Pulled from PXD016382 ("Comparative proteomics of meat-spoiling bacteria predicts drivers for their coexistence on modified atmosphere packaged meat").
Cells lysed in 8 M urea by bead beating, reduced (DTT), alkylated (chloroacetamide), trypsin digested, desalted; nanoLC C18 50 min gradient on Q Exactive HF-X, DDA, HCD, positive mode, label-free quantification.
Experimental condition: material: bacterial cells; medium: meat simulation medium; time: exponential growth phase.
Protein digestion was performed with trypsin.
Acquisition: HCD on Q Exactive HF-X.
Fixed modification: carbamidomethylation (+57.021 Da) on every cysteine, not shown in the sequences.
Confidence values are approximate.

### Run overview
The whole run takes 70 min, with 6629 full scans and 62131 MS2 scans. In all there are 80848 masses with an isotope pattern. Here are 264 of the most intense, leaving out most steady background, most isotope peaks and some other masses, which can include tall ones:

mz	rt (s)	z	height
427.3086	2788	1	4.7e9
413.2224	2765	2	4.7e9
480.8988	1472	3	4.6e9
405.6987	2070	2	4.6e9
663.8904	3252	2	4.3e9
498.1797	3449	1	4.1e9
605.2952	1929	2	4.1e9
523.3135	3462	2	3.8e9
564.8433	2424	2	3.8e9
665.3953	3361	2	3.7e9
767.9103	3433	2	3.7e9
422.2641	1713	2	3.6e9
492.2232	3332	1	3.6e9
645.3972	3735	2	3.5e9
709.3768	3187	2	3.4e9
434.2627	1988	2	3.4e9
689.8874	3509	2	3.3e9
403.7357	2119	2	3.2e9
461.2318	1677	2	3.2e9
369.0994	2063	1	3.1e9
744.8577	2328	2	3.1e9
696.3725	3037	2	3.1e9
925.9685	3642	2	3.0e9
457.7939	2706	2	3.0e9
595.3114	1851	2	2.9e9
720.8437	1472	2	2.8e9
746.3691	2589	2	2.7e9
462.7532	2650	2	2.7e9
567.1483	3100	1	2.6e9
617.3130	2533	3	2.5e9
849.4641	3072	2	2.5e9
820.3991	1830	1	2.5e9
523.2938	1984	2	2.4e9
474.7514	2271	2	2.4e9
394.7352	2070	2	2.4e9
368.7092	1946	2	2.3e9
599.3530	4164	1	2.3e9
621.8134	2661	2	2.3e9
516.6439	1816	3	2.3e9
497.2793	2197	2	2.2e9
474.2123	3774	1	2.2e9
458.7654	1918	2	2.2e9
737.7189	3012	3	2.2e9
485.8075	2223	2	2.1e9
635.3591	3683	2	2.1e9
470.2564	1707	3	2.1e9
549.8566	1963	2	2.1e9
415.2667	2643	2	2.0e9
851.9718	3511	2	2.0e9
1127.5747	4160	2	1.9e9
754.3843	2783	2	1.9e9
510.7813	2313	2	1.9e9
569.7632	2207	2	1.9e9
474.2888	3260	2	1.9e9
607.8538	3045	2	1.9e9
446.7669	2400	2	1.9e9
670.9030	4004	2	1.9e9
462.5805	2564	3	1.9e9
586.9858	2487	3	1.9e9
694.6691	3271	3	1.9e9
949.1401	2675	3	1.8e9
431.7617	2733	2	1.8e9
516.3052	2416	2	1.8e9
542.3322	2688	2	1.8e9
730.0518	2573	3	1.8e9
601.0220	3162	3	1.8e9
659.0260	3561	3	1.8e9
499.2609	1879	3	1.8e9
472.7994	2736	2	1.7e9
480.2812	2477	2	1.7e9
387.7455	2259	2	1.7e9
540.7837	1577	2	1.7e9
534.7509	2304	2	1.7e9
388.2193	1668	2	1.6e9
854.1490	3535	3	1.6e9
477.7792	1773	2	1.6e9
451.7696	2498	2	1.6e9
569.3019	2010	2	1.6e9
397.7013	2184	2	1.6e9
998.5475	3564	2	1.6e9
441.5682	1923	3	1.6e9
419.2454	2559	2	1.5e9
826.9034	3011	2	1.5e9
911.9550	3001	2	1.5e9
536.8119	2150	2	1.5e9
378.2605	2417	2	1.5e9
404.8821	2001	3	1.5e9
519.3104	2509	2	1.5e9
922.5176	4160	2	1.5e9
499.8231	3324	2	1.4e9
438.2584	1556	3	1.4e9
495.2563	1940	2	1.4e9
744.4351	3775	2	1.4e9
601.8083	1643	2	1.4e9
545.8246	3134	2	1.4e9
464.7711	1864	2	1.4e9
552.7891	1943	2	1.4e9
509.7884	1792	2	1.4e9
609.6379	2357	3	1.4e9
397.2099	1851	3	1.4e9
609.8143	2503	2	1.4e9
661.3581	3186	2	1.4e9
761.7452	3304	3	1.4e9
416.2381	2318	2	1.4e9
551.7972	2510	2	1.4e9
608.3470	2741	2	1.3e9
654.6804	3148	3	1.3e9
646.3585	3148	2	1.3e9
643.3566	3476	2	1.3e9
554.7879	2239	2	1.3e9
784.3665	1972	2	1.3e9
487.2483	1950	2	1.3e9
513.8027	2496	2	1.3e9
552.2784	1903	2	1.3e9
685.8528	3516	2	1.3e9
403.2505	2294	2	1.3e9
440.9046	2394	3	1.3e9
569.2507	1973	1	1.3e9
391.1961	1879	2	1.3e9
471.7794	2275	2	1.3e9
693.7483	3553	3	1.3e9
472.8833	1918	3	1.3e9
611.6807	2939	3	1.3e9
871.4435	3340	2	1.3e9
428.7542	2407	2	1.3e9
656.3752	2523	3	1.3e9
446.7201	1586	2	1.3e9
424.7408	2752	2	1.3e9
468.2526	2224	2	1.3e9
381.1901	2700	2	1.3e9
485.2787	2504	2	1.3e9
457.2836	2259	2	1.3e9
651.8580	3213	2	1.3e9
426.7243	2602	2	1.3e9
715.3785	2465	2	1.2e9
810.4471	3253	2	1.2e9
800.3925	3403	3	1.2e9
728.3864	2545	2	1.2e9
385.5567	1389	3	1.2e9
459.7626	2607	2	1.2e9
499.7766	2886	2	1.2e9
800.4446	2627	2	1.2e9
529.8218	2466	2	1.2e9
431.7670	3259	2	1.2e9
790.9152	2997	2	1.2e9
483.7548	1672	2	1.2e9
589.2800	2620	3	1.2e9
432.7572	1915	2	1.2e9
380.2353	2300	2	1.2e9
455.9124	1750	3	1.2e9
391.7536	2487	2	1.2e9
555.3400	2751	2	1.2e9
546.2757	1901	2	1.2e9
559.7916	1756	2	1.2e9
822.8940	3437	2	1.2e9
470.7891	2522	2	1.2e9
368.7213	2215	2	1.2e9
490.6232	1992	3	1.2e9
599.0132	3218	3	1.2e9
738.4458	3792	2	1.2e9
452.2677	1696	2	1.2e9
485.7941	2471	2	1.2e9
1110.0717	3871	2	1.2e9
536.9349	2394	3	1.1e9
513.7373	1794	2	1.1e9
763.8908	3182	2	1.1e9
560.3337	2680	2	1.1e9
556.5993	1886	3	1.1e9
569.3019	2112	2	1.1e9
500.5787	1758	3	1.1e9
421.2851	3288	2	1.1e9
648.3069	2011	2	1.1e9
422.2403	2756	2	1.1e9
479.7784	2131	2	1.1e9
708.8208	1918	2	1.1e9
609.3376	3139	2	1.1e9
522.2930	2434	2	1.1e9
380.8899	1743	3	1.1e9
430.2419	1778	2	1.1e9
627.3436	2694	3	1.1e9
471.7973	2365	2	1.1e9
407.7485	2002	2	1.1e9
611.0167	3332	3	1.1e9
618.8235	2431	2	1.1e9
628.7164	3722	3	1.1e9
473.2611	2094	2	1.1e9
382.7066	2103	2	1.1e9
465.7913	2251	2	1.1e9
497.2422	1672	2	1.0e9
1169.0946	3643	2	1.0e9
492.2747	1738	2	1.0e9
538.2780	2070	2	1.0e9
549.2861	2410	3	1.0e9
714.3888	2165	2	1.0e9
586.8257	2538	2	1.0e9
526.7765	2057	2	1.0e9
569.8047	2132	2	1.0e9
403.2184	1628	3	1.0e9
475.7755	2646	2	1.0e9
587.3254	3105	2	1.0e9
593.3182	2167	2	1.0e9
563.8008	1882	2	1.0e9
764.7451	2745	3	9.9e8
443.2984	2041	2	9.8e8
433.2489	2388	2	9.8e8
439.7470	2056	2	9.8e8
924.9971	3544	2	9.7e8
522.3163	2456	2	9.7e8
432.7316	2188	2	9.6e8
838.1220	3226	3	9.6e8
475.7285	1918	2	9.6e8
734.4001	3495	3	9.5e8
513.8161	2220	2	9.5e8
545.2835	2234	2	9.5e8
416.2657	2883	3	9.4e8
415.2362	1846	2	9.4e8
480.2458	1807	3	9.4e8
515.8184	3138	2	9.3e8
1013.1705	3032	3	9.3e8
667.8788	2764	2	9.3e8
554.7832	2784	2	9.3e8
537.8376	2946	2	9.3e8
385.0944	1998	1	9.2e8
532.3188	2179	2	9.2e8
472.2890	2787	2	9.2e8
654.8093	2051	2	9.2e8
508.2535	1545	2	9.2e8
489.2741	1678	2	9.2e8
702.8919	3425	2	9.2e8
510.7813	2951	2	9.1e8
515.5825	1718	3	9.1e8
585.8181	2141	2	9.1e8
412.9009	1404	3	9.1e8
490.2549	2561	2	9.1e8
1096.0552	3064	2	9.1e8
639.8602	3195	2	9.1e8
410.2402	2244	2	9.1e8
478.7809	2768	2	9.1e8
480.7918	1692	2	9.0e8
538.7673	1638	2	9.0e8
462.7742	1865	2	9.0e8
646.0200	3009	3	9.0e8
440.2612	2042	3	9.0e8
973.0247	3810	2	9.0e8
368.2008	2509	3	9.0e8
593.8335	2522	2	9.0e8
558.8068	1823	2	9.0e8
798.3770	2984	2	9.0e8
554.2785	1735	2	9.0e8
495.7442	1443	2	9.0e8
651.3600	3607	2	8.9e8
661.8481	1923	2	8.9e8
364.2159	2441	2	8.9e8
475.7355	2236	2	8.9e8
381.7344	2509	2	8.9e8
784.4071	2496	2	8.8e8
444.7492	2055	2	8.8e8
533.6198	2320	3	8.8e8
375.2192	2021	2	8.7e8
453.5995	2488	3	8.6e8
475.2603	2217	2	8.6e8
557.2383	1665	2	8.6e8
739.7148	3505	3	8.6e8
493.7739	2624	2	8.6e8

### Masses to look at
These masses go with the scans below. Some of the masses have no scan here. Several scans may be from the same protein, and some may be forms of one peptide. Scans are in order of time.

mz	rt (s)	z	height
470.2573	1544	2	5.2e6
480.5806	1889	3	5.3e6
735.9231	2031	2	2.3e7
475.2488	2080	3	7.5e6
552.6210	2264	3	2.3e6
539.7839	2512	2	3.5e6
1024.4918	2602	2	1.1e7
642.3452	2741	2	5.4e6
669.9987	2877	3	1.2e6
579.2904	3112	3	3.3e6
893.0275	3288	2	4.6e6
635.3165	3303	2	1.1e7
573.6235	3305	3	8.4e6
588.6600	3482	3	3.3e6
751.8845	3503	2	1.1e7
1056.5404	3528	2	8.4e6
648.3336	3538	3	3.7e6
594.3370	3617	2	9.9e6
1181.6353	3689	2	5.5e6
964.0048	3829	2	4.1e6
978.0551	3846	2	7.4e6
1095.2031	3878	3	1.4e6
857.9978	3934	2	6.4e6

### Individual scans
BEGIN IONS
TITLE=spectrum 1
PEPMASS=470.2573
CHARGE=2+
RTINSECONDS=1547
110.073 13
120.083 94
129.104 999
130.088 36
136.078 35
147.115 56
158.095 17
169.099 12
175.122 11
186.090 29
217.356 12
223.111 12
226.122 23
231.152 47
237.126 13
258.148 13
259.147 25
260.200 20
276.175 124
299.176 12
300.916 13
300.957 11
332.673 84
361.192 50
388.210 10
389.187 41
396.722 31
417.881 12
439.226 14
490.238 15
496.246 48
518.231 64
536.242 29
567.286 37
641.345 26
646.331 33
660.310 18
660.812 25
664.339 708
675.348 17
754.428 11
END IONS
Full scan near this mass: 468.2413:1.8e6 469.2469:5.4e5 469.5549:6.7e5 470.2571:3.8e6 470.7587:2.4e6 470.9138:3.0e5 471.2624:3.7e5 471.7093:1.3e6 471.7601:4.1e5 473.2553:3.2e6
Matches:
1. FKPAGYEK	99%
Protein: 23S rRNA (Uracil(1939)-C(5))-methyltransferase RlmD (rlmD, A0AAW9K162)
Fragment assignments: 147.115 -> y1 +K | 439.226 -> y3 +YE | 496.246 -> y4 +G | 567.286 -> y5 +A | 664.339 -> y6 +P | 332.673 -> y6^2 | 396.722 -> y7^2 +K | 276.175 -> b2 +FK | 129.104 -> y1-H2O | 130.088 -> y1-NH3 | 258.148 -> y2-H2O | 388.210 -> y7-NH3^2 | 259.147 -> b2-NH3 | 169.099 -> internal-PA | 226.122 -> internal-PAG | 389.187 -> internal-PAGY | 518.231 -> internal-PAGYE | 120.083 -> imm(F) | 136.078 -> imm(Y)

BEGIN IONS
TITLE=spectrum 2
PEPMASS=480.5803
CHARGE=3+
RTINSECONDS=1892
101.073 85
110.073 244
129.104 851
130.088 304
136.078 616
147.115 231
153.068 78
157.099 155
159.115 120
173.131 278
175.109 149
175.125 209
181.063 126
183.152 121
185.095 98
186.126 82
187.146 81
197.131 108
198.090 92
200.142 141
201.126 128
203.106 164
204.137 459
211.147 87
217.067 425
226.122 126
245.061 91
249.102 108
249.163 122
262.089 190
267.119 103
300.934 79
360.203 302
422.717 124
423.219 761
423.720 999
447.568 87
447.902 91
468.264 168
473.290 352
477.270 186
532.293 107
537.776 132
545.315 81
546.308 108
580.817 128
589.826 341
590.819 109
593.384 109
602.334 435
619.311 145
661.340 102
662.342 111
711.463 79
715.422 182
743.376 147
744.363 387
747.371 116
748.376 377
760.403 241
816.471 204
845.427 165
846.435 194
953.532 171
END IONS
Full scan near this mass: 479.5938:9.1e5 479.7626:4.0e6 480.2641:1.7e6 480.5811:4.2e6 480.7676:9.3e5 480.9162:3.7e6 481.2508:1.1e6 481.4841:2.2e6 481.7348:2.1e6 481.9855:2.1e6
Matches:
1. M(ox)NPQHTIEIGQR	99%
Protein: 23S rRNA (Uracil(1939)-C(5))-methyltransferase RlmD (rlmD, A0AAW9K162)
Fragment assignments: 175.125 -> y1 +R | 360.203 -> y3 +GQ | 473.290 -> y4 +I | 602.334 -> y5 +E | 715.422 -> y6 +I | 816.471 -> y7 +T | 953.532 -> y8 +H | 477.270 -> y8^2 | 589.826 -> y10^2 +PQ | 262.089 -> b2 +M(ox)N | 468.264 -> y8-H2O^2 | 532.293 -> y9-H2O^2 | 580.817 -> y10-H2O^2 | 198.090 -> b2-CH4SO | 245.061 -> b2-NH3 | 101.073 -> imm(Q) | 110.073 -> imm(H)

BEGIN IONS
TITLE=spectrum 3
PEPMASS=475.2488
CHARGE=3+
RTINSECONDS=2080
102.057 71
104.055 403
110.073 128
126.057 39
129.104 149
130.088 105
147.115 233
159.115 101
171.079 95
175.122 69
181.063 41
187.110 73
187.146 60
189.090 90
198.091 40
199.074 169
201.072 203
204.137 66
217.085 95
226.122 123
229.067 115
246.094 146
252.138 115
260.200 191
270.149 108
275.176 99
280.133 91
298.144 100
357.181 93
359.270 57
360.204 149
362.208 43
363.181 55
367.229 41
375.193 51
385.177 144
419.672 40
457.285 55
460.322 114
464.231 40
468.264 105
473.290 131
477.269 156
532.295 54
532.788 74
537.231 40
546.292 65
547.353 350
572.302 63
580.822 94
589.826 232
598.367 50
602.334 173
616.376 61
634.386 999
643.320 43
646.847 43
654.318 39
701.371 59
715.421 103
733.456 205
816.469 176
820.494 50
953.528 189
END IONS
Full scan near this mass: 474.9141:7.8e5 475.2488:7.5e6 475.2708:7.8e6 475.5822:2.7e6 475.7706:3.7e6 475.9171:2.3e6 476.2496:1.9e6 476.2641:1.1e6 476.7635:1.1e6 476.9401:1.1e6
Compared with scan 2, this peptide measures about 15.99 Da lighter. Shared peaks include scan 2's y3, y4, y5, y6, y7, y8, y8^2 and y10^2. Shifted by that mass: that scan's b2 to 246.094.
Matches:
1. MNPQHTIEIGQR	99%
Protein: 23S rRNA (Uracil(1939)-C(5))-methyltransferase RlmD (rlmD, A0AAW9K162)
Fragment assignments: 175.122 -> y1 +R | 360.204 -> y3 +GQ | 473.290 -> y4 +I | 602.334 -> y5 +E | 715.421 -> y6 +I | 816.469 -> y7 +T | 953.528 -> y8 +H | 477.269 -> y8^2 | 589.826 -> y10^2 +PQ | 646.847 -> y11^2 +N | 246.094 -> b2 +MN | 468.264 -> y8-H2O^2 | 532.295 -> y9-H2O^2 | 532.788 -> y9-NH3^2 | 580.822 -> y10-H2O^2 | 229.067 -> b2-NH3 | 363.181 -> internal-PQH | 464.231 -> internal-PQHT | 102.057 -> imm(E) | 104.055 -> imm(M) | 110.073 -> imm(H)
Probably co-isolated: ESVSSTVLK, 2+, precursor 475.27. Ions: 147.115 -> y1 | 217.085 -> b2 | 260.200 -> y2 | 359.270 -> y3 | 460.322 -> y4 | 547.353 -> y5 | 634.386 -> y6 | 733.456 -> y7 | 820.494 -> y8

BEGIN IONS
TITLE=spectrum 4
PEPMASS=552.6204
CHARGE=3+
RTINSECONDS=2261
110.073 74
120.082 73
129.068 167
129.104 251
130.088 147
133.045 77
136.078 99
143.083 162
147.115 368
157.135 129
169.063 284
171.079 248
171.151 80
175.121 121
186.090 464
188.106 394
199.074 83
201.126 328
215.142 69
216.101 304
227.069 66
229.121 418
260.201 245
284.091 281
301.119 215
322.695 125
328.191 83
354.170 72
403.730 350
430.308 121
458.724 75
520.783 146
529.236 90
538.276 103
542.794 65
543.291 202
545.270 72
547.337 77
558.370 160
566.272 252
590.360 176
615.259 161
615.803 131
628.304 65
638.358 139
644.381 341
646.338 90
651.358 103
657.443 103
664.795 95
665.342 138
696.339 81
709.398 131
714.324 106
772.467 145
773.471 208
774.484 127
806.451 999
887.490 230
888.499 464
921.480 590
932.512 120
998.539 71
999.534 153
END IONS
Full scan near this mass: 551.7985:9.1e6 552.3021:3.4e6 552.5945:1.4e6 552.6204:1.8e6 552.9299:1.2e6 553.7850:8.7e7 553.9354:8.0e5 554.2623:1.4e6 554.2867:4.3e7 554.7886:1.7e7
Matches:
1. KM(ox)VYISCNPSTLAR	90%
Protein: 23S rRNA (Uracil(1939)-C(5))-methyltransferase RlmD (rlmD, A0AAW9K162)
Fragment assignments: 175.121 -> y1 +R | 644.381 -> y6 | 322.695 -> y6^2 | 188.106 -> b3^2 +KM(ox)V | 538.276 -> b4 +Y | 651.358 -> b5 +I | 133.045 -> imm(C(cam)) | 136.078 -> imm(Y)
Probably co-isolated: NTDDVQAVIK, 2+, precursor 551.80. Ions: 147.115 -> y1 | 216.101 -> b2 | 260.201 -> y2 | 430.308 -> y4 | 558.370 -> y5 | 772.467 -> y7 | 887.490 -> y8

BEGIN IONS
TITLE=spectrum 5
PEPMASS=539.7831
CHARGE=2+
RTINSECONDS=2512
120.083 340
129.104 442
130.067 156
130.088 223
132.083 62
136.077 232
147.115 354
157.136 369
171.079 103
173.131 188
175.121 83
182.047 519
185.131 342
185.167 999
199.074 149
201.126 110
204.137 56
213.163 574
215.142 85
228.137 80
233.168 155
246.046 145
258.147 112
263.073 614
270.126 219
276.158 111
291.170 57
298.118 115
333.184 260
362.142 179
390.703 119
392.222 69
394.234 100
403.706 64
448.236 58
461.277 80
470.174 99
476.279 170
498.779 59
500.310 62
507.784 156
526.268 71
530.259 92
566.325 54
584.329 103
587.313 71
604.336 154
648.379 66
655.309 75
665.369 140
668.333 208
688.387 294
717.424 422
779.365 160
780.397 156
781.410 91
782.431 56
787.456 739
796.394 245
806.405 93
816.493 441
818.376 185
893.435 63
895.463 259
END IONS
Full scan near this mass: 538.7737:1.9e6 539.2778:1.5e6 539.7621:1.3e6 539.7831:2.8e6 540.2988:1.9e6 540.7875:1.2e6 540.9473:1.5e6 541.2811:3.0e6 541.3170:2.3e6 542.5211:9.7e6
Matches:
1. DM(ox)VLQSLEK	99%
Protein: 23S rRNA (Uracil(1939)-C(5))-methyltransferase RlmD (rlmD, A0AAW9K162)
Fragment assignments: 147.115 -> y1 +K | 276.158 -> y2 +E | 476.279 -> y4 +SL | 604.336 -> y5 +Q | 717.424 -> y6 +L | 816.493 -> y7 +V | 263.073 -> b2 +DM(ox) | 362.142 -> b3 +V | 129.104 -> y1-H2O | 130.088 -> y1-NH3 | 258.147 -> y2-H2O | 587.313 -> y5-NH3 | 199.074 -> b2-CH4SO | 507.784 -> precursor-CH4SO^2
Probably co-isolated: ALVQEFTGSK, 2+, precursor 540.30. Ions: 185.131 -> b2 | 291.170 -> y3 | 392.222 -> y4 | 668.333 -> y6 | 796.394 -> y7 | 895.463 -> y8

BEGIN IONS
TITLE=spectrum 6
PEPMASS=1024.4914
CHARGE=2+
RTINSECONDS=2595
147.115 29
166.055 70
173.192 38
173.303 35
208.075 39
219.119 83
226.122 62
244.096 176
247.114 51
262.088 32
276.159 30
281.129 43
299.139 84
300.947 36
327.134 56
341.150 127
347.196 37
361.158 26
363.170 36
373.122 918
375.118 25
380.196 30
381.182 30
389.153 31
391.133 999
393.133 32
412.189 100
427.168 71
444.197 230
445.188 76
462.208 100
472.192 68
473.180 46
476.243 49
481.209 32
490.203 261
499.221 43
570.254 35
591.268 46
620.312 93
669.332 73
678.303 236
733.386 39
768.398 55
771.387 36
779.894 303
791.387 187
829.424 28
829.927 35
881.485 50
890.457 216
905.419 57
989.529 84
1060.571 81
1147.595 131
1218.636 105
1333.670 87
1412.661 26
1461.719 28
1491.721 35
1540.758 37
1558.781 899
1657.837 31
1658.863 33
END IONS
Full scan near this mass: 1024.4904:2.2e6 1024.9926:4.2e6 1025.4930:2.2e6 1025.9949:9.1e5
Matches: no reliable match

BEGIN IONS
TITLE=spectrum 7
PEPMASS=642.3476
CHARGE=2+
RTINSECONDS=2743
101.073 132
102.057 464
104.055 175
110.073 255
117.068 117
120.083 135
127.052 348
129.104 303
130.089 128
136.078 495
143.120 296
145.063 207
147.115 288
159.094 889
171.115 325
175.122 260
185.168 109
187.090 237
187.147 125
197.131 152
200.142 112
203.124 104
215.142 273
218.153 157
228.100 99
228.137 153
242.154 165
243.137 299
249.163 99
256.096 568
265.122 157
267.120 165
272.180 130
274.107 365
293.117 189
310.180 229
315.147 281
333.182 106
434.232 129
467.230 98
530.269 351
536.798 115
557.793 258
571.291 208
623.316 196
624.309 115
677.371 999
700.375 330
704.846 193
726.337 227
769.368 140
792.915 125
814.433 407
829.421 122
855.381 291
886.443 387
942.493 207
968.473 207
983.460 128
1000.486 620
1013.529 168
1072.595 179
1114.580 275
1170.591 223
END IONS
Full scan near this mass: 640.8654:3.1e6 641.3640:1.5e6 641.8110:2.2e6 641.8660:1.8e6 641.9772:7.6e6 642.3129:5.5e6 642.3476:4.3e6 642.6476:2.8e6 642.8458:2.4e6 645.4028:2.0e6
Matches:
1. LGINGEGIGYYK	99%
Protein: 23S rRNA (Uracil(1939)-C(5))-methyltransferase RlmD (rlmD, A0AAW9K162)
Fragment assignments: 147.115 -> y1 +K | 310.180 -> y2 +Y | 530.269 -> y4 +GY | 700.375 -> y6 +GI | 829.421 -> y7 +E | 886.443 -> y8 +G | 1000.486 -> y9 +N | 1170.591 -> y11 +GI | 171.115 -> b2 +LG | 129.104 -> y1-H2O | 130.089 -> y1-NH3 | 983.460 -> y9-NH3 | 624.309 -> b7-NH3 | 143.120 -> a2 | 228.137 -> internal-GIG | 102.057 -> imm(E) | 136.078 -> imm(Y)
Probably co-isolated: GSELEYMTAQHPLYER, 3+, precursor 641.98. Ions: 145.063 -> b2 | 175.122 -> y1 | 274.107 -> b3 | 467.230 -> y3 | 677.371 -> y5 | 814.433 -> y6 | 942.493 -> y7 | 1013.529 -> y8 | 1114.580 -> y9

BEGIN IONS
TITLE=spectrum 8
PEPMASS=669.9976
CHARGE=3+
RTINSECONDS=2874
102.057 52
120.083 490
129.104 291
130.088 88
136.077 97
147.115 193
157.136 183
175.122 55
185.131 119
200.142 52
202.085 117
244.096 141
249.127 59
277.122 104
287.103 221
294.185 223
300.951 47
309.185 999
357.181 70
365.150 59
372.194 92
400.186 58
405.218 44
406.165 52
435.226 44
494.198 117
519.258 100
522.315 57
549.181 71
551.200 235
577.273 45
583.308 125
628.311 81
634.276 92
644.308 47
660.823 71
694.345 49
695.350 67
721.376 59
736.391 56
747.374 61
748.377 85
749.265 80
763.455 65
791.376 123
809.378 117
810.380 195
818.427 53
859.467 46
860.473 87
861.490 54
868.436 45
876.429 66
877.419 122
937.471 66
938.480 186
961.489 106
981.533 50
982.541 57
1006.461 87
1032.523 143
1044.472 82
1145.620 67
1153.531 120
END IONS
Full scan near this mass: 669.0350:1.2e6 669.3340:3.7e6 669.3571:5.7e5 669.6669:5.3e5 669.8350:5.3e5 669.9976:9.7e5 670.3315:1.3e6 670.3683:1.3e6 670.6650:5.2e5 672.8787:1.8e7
Matches:
1. M(ox)TEENQIIAGLYGEGTHK at M+1	85%
Protein: 23S rRNA (Uracil(1939)-C(5))-methyltransferase RlmD (rlmD, A0AAW9K162)
Fragment assignments: 147.115 -> y1 +K | 628.311 -> y6 | 791.376 -> y7 +Y | 961.489 -> y9 +GL | 1032.523 -> y10 +A | 1145.620 -> y11 +I | 129.104 -> y1-H2O | 130.088 -> y1-NH3 | 102.057 -> imm(E) | 136.077 -> imm(Y)

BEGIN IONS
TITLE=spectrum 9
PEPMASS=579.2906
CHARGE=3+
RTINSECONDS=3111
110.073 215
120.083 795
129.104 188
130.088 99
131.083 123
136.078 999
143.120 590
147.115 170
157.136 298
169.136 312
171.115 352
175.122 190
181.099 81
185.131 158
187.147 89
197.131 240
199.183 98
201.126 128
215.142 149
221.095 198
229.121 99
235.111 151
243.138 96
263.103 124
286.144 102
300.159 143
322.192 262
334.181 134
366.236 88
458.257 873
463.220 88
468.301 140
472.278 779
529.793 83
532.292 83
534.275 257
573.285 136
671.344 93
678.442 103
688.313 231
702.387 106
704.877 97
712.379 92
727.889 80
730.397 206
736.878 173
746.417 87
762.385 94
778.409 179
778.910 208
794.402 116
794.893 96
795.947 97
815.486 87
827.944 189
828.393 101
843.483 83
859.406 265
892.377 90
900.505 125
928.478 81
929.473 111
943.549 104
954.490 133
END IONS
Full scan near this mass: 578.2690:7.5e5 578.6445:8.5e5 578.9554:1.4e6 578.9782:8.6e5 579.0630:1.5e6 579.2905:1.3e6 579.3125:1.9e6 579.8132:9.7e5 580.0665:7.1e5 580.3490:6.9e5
Matches:
1. FDLRPTIGM(ox)DDPWR at M+1	90%
2. FDIRPTIGM(ox)DDPWR at M+1	5%
Protein: 23S rRNA (Uracil(1939)-C(5))-methyltransferase RlmD (rlmD, A0AAW9K162)
Fragment assignments for the leading candidate: 175.122 -> y1 +R | 458.257 -> y3 +PW | 573.285 -> y4 +D | 688.313 -> y5 +D | 892.377 -> y7 +GM(ox) | 736.878 -> y12^2 | 263.103 -> b2 +FD | 532.292 -> b4 +LR | 730.397 -> b6 +PT | 843.483 -> b7 +I | 900.505 -> b8 +G | 704.877 -> y12-CH4SO^2 | 712.379 -> b6-H2O | 235.111 -> a2 | 815.486 -> a7 | 468.301 -> internal-LRPT | 120.083 -> imm(F)

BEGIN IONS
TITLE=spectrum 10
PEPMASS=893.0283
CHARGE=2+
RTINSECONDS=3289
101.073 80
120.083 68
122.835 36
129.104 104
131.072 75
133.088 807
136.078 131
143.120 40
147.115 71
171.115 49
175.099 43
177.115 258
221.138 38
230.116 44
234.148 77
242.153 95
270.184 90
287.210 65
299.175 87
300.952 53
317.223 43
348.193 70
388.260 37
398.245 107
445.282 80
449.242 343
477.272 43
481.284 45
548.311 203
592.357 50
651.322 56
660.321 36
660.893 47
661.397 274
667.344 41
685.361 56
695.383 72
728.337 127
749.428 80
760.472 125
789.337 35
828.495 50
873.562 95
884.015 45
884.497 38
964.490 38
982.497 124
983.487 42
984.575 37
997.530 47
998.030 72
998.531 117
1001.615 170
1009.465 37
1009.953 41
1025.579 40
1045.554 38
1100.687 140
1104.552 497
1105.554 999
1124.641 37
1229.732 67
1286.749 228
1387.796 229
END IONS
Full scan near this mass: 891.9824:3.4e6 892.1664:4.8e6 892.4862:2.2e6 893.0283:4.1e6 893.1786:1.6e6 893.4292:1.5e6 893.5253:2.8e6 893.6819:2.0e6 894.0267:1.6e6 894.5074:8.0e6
Matches:
1. VGIQTGEVQLVLVTNSK	90%
Protein: 23S rRNA (Uracil(1939)-C(5))-methyltransferase RlmD (rlmD, A0AAW9K162)
Fragment assignments: 147.115 -> y1 +K | 234.148 -> y2 +S | 348.193 -> y3 +N | 449.242 -> y4 +T | 548.311 -> y5 +V | 661.397 -> y6 +L | 760.472 -> y7 +V | 1001.615 -> y9 +QL | 1100.687 -> y10 +V | 1229.732 -> y11 +E | 1286.749 -> y12 +G | 1387.796 -> y13 +T | 270.184 -> b3 +VGI | 398.245 -> b4 +Q | 685.361 -> b7 +TGE | 1025.579 -> b10 +VQL | 1124.641 -> b11 +V | 749.428 -> y14-H2O^2 | 481.284 -> b5-H2O | 667.344 -> b7-H2O | 129.104 -> a2 | 884.015 -> precursor-H2O^2 | 299.175 -> internal-GIQ | 101.073 -> imm(Q)

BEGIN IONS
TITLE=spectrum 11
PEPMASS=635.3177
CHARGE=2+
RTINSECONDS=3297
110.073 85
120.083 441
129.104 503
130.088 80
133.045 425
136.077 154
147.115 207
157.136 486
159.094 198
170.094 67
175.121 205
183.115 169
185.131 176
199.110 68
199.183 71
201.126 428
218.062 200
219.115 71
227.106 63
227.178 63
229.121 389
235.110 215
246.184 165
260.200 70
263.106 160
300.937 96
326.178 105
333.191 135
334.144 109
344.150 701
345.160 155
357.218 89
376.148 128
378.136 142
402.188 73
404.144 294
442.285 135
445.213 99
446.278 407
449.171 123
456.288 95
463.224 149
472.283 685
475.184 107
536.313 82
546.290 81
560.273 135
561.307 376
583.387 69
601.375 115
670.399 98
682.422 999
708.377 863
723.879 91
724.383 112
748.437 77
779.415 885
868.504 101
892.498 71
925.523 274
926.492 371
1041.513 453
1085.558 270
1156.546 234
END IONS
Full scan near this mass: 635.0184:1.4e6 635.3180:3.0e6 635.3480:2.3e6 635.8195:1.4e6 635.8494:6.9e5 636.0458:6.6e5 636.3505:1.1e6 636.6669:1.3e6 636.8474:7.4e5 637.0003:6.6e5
Matches:
1. LDDFAFDLSAR	99%
Protein: 23S rRNA (Uracil(1939)-C(5))-methyltransferase RlmD (rlmD, A0AAW9K162)
Fragment assignments: 175.121 -> y1 +R | 333.191 -> y3 +SA | 446.278 -> y4 +L | 561.307 -> y5 +D | 708.377 -> y6 +F | 779.415 -> y7 +A | 926.492 -> y8 +F | 1041.513 -> y9 +D | 1156.546 -> y10 +D | 229.121 -> b2 +LD | 344.150 -> b3 +D | 201.126 -> a2 | 334.144 -> internal-DFA | 378.136 -> internal-DDF | 449.171 -> internal-DDFA | 463.224 -> internal-FDLS | 120.083 -> imm(F)

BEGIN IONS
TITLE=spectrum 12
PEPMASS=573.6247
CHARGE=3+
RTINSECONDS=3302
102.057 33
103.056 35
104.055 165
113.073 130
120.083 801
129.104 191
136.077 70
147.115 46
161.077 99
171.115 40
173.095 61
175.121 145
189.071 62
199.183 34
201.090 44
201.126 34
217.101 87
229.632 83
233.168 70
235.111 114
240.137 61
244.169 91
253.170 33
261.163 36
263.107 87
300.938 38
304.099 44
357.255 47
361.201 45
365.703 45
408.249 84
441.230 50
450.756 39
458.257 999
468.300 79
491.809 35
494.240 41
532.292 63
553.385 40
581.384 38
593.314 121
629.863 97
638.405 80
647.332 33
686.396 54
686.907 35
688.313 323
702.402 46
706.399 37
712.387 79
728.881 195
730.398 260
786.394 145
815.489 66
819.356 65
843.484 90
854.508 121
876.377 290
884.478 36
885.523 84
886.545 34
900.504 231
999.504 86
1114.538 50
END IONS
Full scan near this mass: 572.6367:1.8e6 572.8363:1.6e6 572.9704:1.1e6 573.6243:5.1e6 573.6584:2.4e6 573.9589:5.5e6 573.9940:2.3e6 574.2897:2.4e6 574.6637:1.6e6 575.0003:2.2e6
Matches:
1. FDLRPTIGMDDPWR	85%
2. FDIRPTIGMDDPWR	10%
Protein: 23S rRNA (Uracil(1939)-C(5))-methyltransferase RlmD (rlmD, A0AAW9K162)
Fragment assignments for the leading candidate: 175.121 -> y1 +R | 361.201 -> y2 +W | 458.257 -> y3 +P | 229.632 -> y3^2 | 688.313 -> y5 +DD | 819.356 -> y6 +M | 876.377 -> y7 +G | 728.881 -> y12^2 | 786.394 -> y13^2 +D | 263.107 -> b2 +FD | 532.292 -> b4 +LR | 730.398 -> b6 +PT | 365.703 -> b6^2 | 843.484 -> b7 +I | 900.504 -> b8 +G | 450.756 -> b8^2 | 441.230 -> y3-NH3 | 712.387 -> b6-H2O | 235.111 -> a2 | 702.402 -> a6 | 815.489 -> a7 | 161.077 -> internal-GM-CO | 171.115 -> internal-IG | 189.071 -> internal-GM | 304.099 -> internal-GMD | 468.300 -> internal-LRPT | 104.055 -> imm(M) | 120.083 -> imm(F)

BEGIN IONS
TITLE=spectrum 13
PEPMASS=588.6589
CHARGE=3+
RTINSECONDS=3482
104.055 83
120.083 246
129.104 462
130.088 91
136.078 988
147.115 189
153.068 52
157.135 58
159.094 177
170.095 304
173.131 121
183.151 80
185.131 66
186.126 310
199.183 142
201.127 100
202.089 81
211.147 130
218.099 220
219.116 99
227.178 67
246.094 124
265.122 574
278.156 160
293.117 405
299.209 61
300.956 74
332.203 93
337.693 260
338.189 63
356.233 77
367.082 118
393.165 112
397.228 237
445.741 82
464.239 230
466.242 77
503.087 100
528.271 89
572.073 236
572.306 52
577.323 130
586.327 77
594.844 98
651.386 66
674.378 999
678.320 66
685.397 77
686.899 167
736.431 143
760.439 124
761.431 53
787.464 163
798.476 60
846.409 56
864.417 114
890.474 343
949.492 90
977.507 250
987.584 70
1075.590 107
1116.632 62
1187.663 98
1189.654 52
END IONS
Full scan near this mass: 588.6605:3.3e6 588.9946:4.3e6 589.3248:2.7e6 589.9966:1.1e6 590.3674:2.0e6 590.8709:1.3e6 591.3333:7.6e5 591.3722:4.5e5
Matches:
1. YEVGKAESLLPLWMK	99%
Protein: 23S rRNA (Uracil(1939)-C(5))-methyltransferase RlmD (rlmD, A0AAW9K162)
Fragment assignments: 147.115 -> y1 +K | 278.156 -> y2 +M | 464.239 -> y3 +W | 577.323 -> y4 +L | 674.378 -> y5 +P | 337.693 -> y5^2 | 787.464 -> y6 +L | 987.584 -> y8 +SL | 1116.632 -> y9 +E | 1187.663 -> y10 +A | 686.899 -> y12^2 +GK | 736.431 -> y13^2 +V | 293.117 -> b2 +YE | 864.417 -> b8 | 977.507 -> b9 +L | 129.104 -> y1-H2O | 130.088 -> y1-NH3 | 846.409 -> b8-H2O | 265.122 -> a2 | 173.131 -> internal-SL-CO | 183.151 -> internal-LP-CO | 186.126 -> internal-GK | 199.183 -> internal-LL-CO | 201.127 -> internal-SL | 211.147 -> internal-LP | 227.178 -> internal-LL | 356.233 -> internal-VGKA | 397.228 -> internal-PLW | 528.271 -> internal-PLWM | 104.055 -> imm(M) | 136.078 -> imm(Y) | 159.094 -> imm(W)

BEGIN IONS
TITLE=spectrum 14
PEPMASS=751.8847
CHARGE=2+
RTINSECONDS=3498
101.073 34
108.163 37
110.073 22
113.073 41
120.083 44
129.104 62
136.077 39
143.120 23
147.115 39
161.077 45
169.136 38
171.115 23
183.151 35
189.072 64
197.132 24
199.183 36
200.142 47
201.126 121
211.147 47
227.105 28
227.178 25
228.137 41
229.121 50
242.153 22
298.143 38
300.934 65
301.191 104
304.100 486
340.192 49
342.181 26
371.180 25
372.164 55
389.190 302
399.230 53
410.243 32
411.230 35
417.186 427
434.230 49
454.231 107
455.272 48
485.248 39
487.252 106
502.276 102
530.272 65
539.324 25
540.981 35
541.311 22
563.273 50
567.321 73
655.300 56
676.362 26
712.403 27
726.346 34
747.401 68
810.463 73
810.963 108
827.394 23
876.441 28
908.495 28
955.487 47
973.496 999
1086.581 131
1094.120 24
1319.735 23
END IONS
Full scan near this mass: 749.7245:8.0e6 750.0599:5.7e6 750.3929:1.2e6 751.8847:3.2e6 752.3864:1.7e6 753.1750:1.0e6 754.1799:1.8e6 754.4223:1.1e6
Matches:
1. GMDIIPEAIEDATK	99%
Protein: 23S rRNA (Uracil(1939)-C(5))-methyltransferase RlmD (rlmD, A0AAW9K162)
Fragment assignments: 147.115 -> y1 +K | 434.230 -> y4 +DAT | 563.273 -> y5 +E | 676.362 -> y6 +I | 747.401 -> y7 +A | 876.441 -> y8 +E | 973.496 -> y9 +P | 487.252 -> y9^2 | 1086.581 -> y10 +I | 189.072 -> b2 +GM | 304.100 -> b3 +D | 417.186 -> b4 +I | 530.272 -> b5 +I | 129.104 -> y1-H2O | 301.191 -> y3-H2O | 955.487 -> y9-H2O | 161.077 -> a2 | 389.190 -> a4 | 502.276 -> a5 | 183.151 -> internal-IP-CO | 199.183 -> internal-II-CO | 201.126 -> internal-DI-CO | 211.147 -> internal-IP | 227.105 -> internal-PE | 227.178 -> internal-II | 229.121 -> internal-DI | 298.143 -> internal-PEA | 340.192 -> internal-IPE | 411.230 -> internal-IPEA | 655.300 -> internal-PEAIED

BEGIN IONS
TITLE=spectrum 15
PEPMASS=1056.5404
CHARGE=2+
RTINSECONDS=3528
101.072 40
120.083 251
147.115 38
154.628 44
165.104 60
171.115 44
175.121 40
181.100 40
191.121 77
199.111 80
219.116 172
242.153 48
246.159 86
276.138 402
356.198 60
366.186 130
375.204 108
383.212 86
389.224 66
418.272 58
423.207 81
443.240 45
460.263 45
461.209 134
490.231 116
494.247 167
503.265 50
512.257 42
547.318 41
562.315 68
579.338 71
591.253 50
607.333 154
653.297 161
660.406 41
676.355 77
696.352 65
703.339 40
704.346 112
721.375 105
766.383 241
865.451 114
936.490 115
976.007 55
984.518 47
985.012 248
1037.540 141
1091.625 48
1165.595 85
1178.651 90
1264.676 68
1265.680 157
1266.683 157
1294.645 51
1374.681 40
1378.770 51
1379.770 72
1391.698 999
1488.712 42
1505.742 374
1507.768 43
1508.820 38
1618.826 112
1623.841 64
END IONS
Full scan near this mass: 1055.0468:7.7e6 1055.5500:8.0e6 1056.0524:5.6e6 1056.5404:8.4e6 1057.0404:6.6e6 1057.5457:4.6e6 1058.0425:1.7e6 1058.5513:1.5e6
Matches:
1. AFFQLNPEQTAVLYDEAR	99%
Protein: 23S rRNA (Uracil(1939)-C(5))-methyltransferase RlmD (rlmD, A0AAW9K162)
Fragment assignments: 175.121 -> y1 +R | 246.159 -> y2 +A | 375.204 -> y3 +E | 490.231 -> y4 +D | 653.297 -> y5 +Y | 766.383 -> y6 +L | 865.451 -> y7 +V | 936.490 -> y8 +A | 1037.540 -> y9 +T | 1165.595 -> y10 +Q | 1294.645 -> y11 +E | 1391.698 -> y12 +P | 696.352 -> y12^2 | 1505.742 -> y13 +N | 1618.826 -> y14 +L | 219.116 -> b2 +AF | 366.186 -> b3 +F | 494.247 -> b4 +Q | 607.333 -> b5 +L | 721.375 -> b6 +N | 1374.681 -> y12-NH3 | 1488.712 -> y13-NH3 | 704.346 -> b6-NH3 | 191.121 -> a2 | 579.338 -> a5 | 171.115 -> internal-AV | 242.153 -> internal-QL | 276.138 -> internal-FQ | 356.198 -> internal-QLN | 389.224 -> internal-FQL | 423.207 -> internal-FFQ | 503.265 -> internal-FQLN | 101.072 -> imm(Q) | 120.083 -> imm(F)

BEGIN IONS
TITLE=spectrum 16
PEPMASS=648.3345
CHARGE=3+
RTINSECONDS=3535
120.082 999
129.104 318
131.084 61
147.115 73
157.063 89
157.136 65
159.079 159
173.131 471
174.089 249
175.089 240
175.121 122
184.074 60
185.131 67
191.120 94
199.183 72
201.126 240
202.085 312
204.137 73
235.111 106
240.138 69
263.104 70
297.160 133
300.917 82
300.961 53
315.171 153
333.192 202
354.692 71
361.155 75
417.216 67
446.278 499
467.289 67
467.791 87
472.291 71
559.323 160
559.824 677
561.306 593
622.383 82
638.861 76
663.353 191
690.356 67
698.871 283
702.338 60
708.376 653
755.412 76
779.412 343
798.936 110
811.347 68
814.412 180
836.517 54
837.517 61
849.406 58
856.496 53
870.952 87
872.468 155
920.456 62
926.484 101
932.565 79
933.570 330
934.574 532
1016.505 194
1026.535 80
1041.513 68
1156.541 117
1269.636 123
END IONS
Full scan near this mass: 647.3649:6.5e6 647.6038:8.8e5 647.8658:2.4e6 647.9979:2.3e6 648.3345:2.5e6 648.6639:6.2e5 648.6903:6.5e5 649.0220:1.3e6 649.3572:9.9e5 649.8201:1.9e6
Matches:
1. NSITEKLDDFAFDLSAR at M+1	99%
Protein: 23S rRNA (Uracil(1939)-C(5))-methyltransferase RlmD (rlmD, A0AAW9K162)
Fragment assignments: 175.121 -> y1 +R | 333.192 -> y3 +SA | 446.278 -> y4 +L | 561.306 -> y5 +D | 708.376 -> y6 +F | 354.692 -> y6^2 | 779.412 -> y7 +A | 926.484 -> y8 +F | 1041.513 -> y9 +D | 1156.541 -> y10 +D | 1269.636 -> y11 +L | 814.412 -> y14^2 +TEK | 870.952 -> y15^2 +I | 202.085 -> b2 +NS | 315.171 -> b3 +I | 1016.505 -> b9 | 184.074 -> b2-H2O | 297.160 -> b3-H2O | 174.089 -> a2 | 131.084 -> internal-SA-CO | 159.079 -> internal-SA | 173.131 -> internal-SI-CO | 201.126 -> internal-SI | 235.111 -> internal-DF-CO | 263.104 -> internal-DF | 120.082 -> imm(F)

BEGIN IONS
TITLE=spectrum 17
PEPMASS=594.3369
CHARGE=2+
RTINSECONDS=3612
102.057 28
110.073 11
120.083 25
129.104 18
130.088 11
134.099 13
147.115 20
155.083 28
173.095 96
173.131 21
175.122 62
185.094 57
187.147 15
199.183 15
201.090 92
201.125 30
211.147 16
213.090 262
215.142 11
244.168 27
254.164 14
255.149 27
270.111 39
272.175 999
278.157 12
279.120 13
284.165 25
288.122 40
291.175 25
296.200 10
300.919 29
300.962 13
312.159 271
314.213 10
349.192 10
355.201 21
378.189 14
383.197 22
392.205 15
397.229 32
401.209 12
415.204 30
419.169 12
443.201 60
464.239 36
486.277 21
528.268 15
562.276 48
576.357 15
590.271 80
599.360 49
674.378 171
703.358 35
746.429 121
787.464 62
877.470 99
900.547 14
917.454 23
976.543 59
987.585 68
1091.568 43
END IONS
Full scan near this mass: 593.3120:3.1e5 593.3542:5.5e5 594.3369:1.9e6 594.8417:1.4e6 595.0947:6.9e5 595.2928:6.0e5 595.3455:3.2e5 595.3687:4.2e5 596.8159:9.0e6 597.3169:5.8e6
Relative to scan 13, this peptide measures about 576.30 Da lighter. Shared peaks include that scan's y1, y2, y3, y5, y6 and y8. Moved by the same mass: that scan's b8 to 288.122 (b3 here), b9 to 401.209 (b4 here).
Matches:
1. AESLLPLWMK	99%
Protein: 23S rRNA (Uracil(1939)-C(5))-methyltransferase RlmD (rlmD, A0AAW9K162)
Fragment assignments: 147.115 -> y1 +K | 278.157 -> y2 +M | 464.239 -> y3 +W | 674.378 -> y5 +PL | 787.464 -> y6 +L | 900.547 -> y7 +L | 987.585 -> y8 +S | 201.090 -> b2 +AE | 288.122 -> b3 +S | 401.209 -> b4 +L | 129.104 -> y1-H2O | 130.088 -> y1-NH3 | 270.111 -> b3-H2O | 383.197 -> b4-H2O | 173.095 -> a2 | 102.057 -> imm(E)

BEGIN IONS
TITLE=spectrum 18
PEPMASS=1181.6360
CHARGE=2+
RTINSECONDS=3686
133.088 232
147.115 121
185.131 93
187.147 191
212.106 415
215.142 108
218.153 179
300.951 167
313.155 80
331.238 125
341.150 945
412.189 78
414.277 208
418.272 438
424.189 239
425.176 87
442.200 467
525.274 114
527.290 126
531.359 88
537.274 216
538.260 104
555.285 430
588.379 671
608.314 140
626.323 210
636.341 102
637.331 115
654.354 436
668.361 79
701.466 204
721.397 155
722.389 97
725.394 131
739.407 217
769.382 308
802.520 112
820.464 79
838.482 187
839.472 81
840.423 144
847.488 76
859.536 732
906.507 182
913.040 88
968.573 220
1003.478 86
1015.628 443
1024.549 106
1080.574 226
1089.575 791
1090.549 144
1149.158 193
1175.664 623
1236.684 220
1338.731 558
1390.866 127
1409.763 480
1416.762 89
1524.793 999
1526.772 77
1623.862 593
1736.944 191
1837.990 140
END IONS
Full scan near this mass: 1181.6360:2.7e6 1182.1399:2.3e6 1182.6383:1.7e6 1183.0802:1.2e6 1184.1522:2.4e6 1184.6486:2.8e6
Matches:
1. LAPNETLVDAYCGVGTIGLSLAK	99%
Protein: 23S rRNA (Uracil(1939)-C(5))-methyltransferase RlmD (rlmD, A0AAW9K162)
Fragment assignments: 147.115 -> y1 +K | 218.153 -> y2 +A | 331.238 -> y3 +L | 418.272 -> y4 +S | 531.359 -> y5 +L | 588.379 -> y6 +G | 701.466 -> y7 +I | 802.520 -> y8 +T | 859.536 -> y9 +G | 1015.628 -> y11 +GV | 1175.664 -> y12 +C | 1338.731 -> y13 +Y | 1409.763 -> y14 +A | 1524.793 -> y15 +D | 1623.862 -> y16 +V | 1736.944 -> y17 +L | 1837.990 -> y18 +T | 1089.575 -> y21^2 +PNE | 185.131 -> b2 +LA | 525.274 -> b5 +PNE | 626.323 -> b6 +T | 739.407 -> b7 +L | 838.482 -> b8 +V | 1024.549 -> b10 +DA | 1080.574 -> y21-H2O^2 | 608.314 -> b6-H2O | 721.397 -> b7-H2O | 722.389 -> b7-NH3 | 820.464 -> b8-H2O | 187.147 -> internal-TL-CO | 212.106 -> internal-PN | 215.142 -> internal-TL | 341.150 -> internal-PNE | 412.189 -> internal-APNE | 442.200 -> internal-PNET | 555.285 -> internal-PNETL | 654.354 -> internal-PNETLV

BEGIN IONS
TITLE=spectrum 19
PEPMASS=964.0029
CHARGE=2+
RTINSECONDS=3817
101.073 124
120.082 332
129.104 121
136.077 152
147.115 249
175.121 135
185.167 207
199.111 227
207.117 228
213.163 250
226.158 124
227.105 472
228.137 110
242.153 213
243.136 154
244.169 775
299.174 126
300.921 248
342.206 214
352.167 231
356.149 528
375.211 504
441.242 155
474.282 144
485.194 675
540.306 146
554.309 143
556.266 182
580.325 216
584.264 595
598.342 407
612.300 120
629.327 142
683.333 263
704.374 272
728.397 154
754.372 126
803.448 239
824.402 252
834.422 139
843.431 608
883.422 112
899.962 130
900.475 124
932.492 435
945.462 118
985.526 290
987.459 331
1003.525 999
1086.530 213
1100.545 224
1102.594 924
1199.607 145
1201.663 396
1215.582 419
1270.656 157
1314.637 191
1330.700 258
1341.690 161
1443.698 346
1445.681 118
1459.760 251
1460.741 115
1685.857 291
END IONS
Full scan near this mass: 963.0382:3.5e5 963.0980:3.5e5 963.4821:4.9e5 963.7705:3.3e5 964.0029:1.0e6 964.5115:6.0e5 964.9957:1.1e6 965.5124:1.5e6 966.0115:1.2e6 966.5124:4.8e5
Matches:
1. GALPEEEVVAEVTEVMPK	99%
Protein: 23S rRNA (Uracil(1939)-C(5))-methyltransferase RlmD (rlmD, A0AAW9K162)
Fragment assignments: 147.115 -> y1 +K | 244.169 -> y2 +P | 375.211 -> y3 +M | 474.282 -> y4 +V | 704.374 -> y6 +TE | 803.448 -> y7 +V | 932.492 -> y8 +E | 1003.525 -> y9 +A | 1102.594 -> y10 +V | 1201.663 -> y11 +V | 1330.700 -> y12 +E | 1459.760 -> y13 +E | 1685.857 -> y15 +PE | 843.431 -> y15^2 | 899.962 -> y16^2 +L | 242.153 -> b3 +GAL | 129.104 -> y1-H2O | 226.158 -> y2-H2O | 985.526 -> y9-H2O | 834.422 -> y15-H2O^2 | 101.073 -> a2 | 356.149 -> internal-PEE | 485.194 -> internal-PEEE | 584.264 -> internal-PEEEV | 683.333 -> internal-PEEEVV
Probably co-isolated: GNPTIEVEVYTESGAFGR, 2+, precursor 963.48. Ions: 175.121 -> y1 | 824.402 -> y8 | 1086.530 -> y10 | 1215.582 -> y11 | 1443.698 -> y13

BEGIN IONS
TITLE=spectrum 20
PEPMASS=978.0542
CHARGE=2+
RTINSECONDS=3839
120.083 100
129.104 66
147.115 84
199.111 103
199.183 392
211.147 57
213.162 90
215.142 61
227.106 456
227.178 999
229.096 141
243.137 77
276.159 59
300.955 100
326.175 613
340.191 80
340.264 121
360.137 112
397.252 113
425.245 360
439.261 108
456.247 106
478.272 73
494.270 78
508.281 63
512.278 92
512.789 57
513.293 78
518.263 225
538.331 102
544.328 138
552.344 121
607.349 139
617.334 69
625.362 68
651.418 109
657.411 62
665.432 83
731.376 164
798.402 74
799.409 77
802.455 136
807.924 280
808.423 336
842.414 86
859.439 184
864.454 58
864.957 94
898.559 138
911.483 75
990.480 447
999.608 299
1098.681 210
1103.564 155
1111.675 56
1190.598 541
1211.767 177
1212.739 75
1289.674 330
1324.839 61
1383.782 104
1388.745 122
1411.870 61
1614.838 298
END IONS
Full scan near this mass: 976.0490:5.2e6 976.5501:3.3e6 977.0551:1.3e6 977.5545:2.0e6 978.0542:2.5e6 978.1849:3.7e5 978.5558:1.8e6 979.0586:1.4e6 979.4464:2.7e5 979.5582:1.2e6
Matches:
1. ILLPEVVSIMQNVNQEK at M+1	99%
Protein: 23S rRNA (Uracil(1939)-C(5))-methyltransferase RlmD (rlmD, A0AAW9K162)
Fragment assignments: 147.115 -> y1 +K | 276.159 -> y2 +E | 518.263 -> y4 +NQ | 617.334 -> y5 +V | 731.376 -> y6 +N | 859.439 -> y7 +Q | 990.480 -> y8 +M | 1103.564 -> y9 +I | 1190.598 -> y10 +S | 1289.674 -> y11 +V | 1388.745 -> y12 +V | 1614.838 -> y14 +PE | 807.924 -> y14^2 | 227.178 -> b2 +IL | 340.264 -> b3 +L | 665.432 -> b6 +PEV | 129.104 -> y1-H2O | 842.414 -> y7-NH3 | 799.409 -> y14-NH3^2 | 199.183 -> a2 | 199.111 -> internal-PE-CO | 211.147 -> internal-LP | 227.106 -> internal-PE | 326.175 -> internal-PEV | 340.191 -> internal-LPE | 425.245 -> internal-PEVV | 439.261 -> internal-LPEV | 512.278 -> internal-PEVVS | 625.362 -> internal-PEVVSI | 808.423 -> y14^2 iso1

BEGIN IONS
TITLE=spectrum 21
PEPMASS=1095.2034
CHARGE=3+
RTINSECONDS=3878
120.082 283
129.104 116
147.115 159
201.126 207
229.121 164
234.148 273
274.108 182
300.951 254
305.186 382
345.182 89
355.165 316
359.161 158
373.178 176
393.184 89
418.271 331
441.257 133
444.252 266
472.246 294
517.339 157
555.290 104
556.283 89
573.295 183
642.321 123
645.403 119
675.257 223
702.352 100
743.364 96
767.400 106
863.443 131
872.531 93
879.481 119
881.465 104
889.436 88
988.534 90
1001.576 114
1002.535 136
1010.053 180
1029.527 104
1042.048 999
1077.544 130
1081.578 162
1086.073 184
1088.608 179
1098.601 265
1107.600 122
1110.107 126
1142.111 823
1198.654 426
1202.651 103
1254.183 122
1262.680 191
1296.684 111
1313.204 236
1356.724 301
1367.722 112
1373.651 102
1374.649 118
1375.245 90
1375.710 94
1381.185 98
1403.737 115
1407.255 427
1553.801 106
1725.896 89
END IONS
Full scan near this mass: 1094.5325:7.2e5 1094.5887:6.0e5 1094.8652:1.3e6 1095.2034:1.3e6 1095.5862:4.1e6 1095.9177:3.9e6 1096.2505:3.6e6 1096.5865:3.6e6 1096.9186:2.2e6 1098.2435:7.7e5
Matches: no peptide assigned

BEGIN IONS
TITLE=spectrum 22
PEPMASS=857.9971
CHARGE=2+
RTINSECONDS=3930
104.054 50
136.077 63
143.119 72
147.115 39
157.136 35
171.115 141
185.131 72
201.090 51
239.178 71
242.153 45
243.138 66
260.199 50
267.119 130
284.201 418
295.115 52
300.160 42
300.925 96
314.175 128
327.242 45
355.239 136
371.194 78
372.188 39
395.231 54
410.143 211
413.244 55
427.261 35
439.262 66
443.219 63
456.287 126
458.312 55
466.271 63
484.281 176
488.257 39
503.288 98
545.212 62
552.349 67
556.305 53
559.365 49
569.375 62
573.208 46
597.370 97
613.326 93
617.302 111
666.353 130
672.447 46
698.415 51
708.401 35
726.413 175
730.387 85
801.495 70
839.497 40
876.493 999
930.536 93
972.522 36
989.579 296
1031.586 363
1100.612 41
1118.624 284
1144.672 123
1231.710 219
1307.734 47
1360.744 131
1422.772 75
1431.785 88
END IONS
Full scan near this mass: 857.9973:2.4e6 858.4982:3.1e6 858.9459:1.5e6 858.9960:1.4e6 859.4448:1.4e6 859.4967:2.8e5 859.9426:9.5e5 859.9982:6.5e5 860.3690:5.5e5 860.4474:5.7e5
Matches:
1. GLLAELEIPIYNEIK	99%
Protein: 23S rRNA (Uracil(1939)-C(5))-methyltransferase RlmD (rlmD, A0AAW9K162)
Fragment assignments: 147.115 -> y1 +K | 260.199 -> y2 +I | 503.288 -> y4 +NE | 666.353 -> y5 +Y | 876.493 -> y7 +PI | 989.579 -> y8 +I | 1118.624 -> y9 +E | 1231.710 -> y10 +L | 1360.744 -> y11 +E | 1431.785 -> y12 +A | 171.115 -> b2 +GL | 284.201 -> b3 +L | 355.239 -> b4 +A | 484.281 -> b5 +E | 597.370 -> b6 +L | 726.413 -> b7 +E | 839.497 -> b8 +I | 1100.612 -> y9-H2O | 466.271 -> b5-H2O | 708.401 -> b7-H2O | 143.119 -> a2 | 327.242 -> a4 | 456.287 -> a5 | 569.375 -> a6 | 698.415 -> a7 | 157.136 -> internal-LA-CO | 185.131 -> internal-LA | 201.090 -> internal-AE | 243.138 -> internal-EL | 314.175 -> internal-LAE | 427.261 -> internal-LLAE | 443.219 -> internal-AELE | 488.257 -> internal-PIYN | 617.302 -> internal-PIYNE | 730.387 -> internal-PIYNEI | 136.077 -> imm(Y)
Probably co-isolated: MYDYITEELTGILR, 2+, precursor 858.94. Ions: 295.115 -> b2 | 410.143 -> b3 | 458.312 -> y4 | 559.365 -> y5 | 573.208 -> b4 | 672.447 -> y6 | 801.495 -> y7 | 930.536 -> y8 | 1031.586 -> y9 | 1144.672 -> y10 | 1307.734 -> y11 | 1422.772 -> y12

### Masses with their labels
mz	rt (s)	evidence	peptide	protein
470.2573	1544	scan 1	FKPAGYEK	rlmD
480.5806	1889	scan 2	M(ox)NPQHTIEIGQR	rlmD
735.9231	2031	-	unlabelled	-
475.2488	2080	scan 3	MNPQHTIEIGQR	rlmD
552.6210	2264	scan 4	KM(ox)VYISCNPSTLAR	rlmD
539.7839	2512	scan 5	DM(ox)VLQSLEK	rlmD
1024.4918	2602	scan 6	unlabelled	-
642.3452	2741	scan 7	LGINGEGIGYYK	rlmD
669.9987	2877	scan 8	M(ox)TEENQIIAGLYGEGTHK at M+1	rlmD
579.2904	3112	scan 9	FDLRPTIGM(ox)DDPWR at M+1	rlmD
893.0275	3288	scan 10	VGIQTGEVQLVLVTNSK	rlmD
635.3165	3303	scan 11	LDDFAFDLSAR	rlmD
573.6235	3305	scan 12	FDLRPTIGMDDPWR	rlmD
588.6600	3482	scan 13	YEVGKAESLLPLWMK	rlmD
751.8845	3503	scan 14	GMDIIPEAIEDATK	rlmD
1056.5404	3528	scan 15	AFFQLNPEQTAVLYDEAR	rlmD
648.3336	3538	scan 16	NSITEKLDDFAFDLSAR at M+1	rlmD
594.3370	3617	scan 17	AESLLPLWMK	rlmD
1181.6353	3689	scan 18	LAPNETLVDAYCGVGTIGLSLAK	rlmD
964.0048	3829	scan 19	GALPEEEVVAEVTEVMPK	rlmD
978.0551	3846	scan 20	ILLPEVVSIMQNVNQEK at M+1	rlmD
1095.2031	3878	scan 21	unlabelled	-
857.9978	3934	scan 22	GLLAELEIPIYNEIK	rlmD

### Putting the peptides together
- Scans 1, 2, 3, 4, 5, 7, 8, 9, 10, 11, 12, 13, 14, 15, 16, 17, 18, 19, 20 and 22: 18 peptides of 23S rRNA (Uracil(1939)-C(5))-methyltransferase RlmD (rlmD, A0AAW9K162). These scans cover residues 1-12, 20-31, 39-56, 102-132, 143-160, 183-197, 209-225, 239-255, 271-305, 310-332, 339-352, 364-378 and 410-423 of its 458 residues.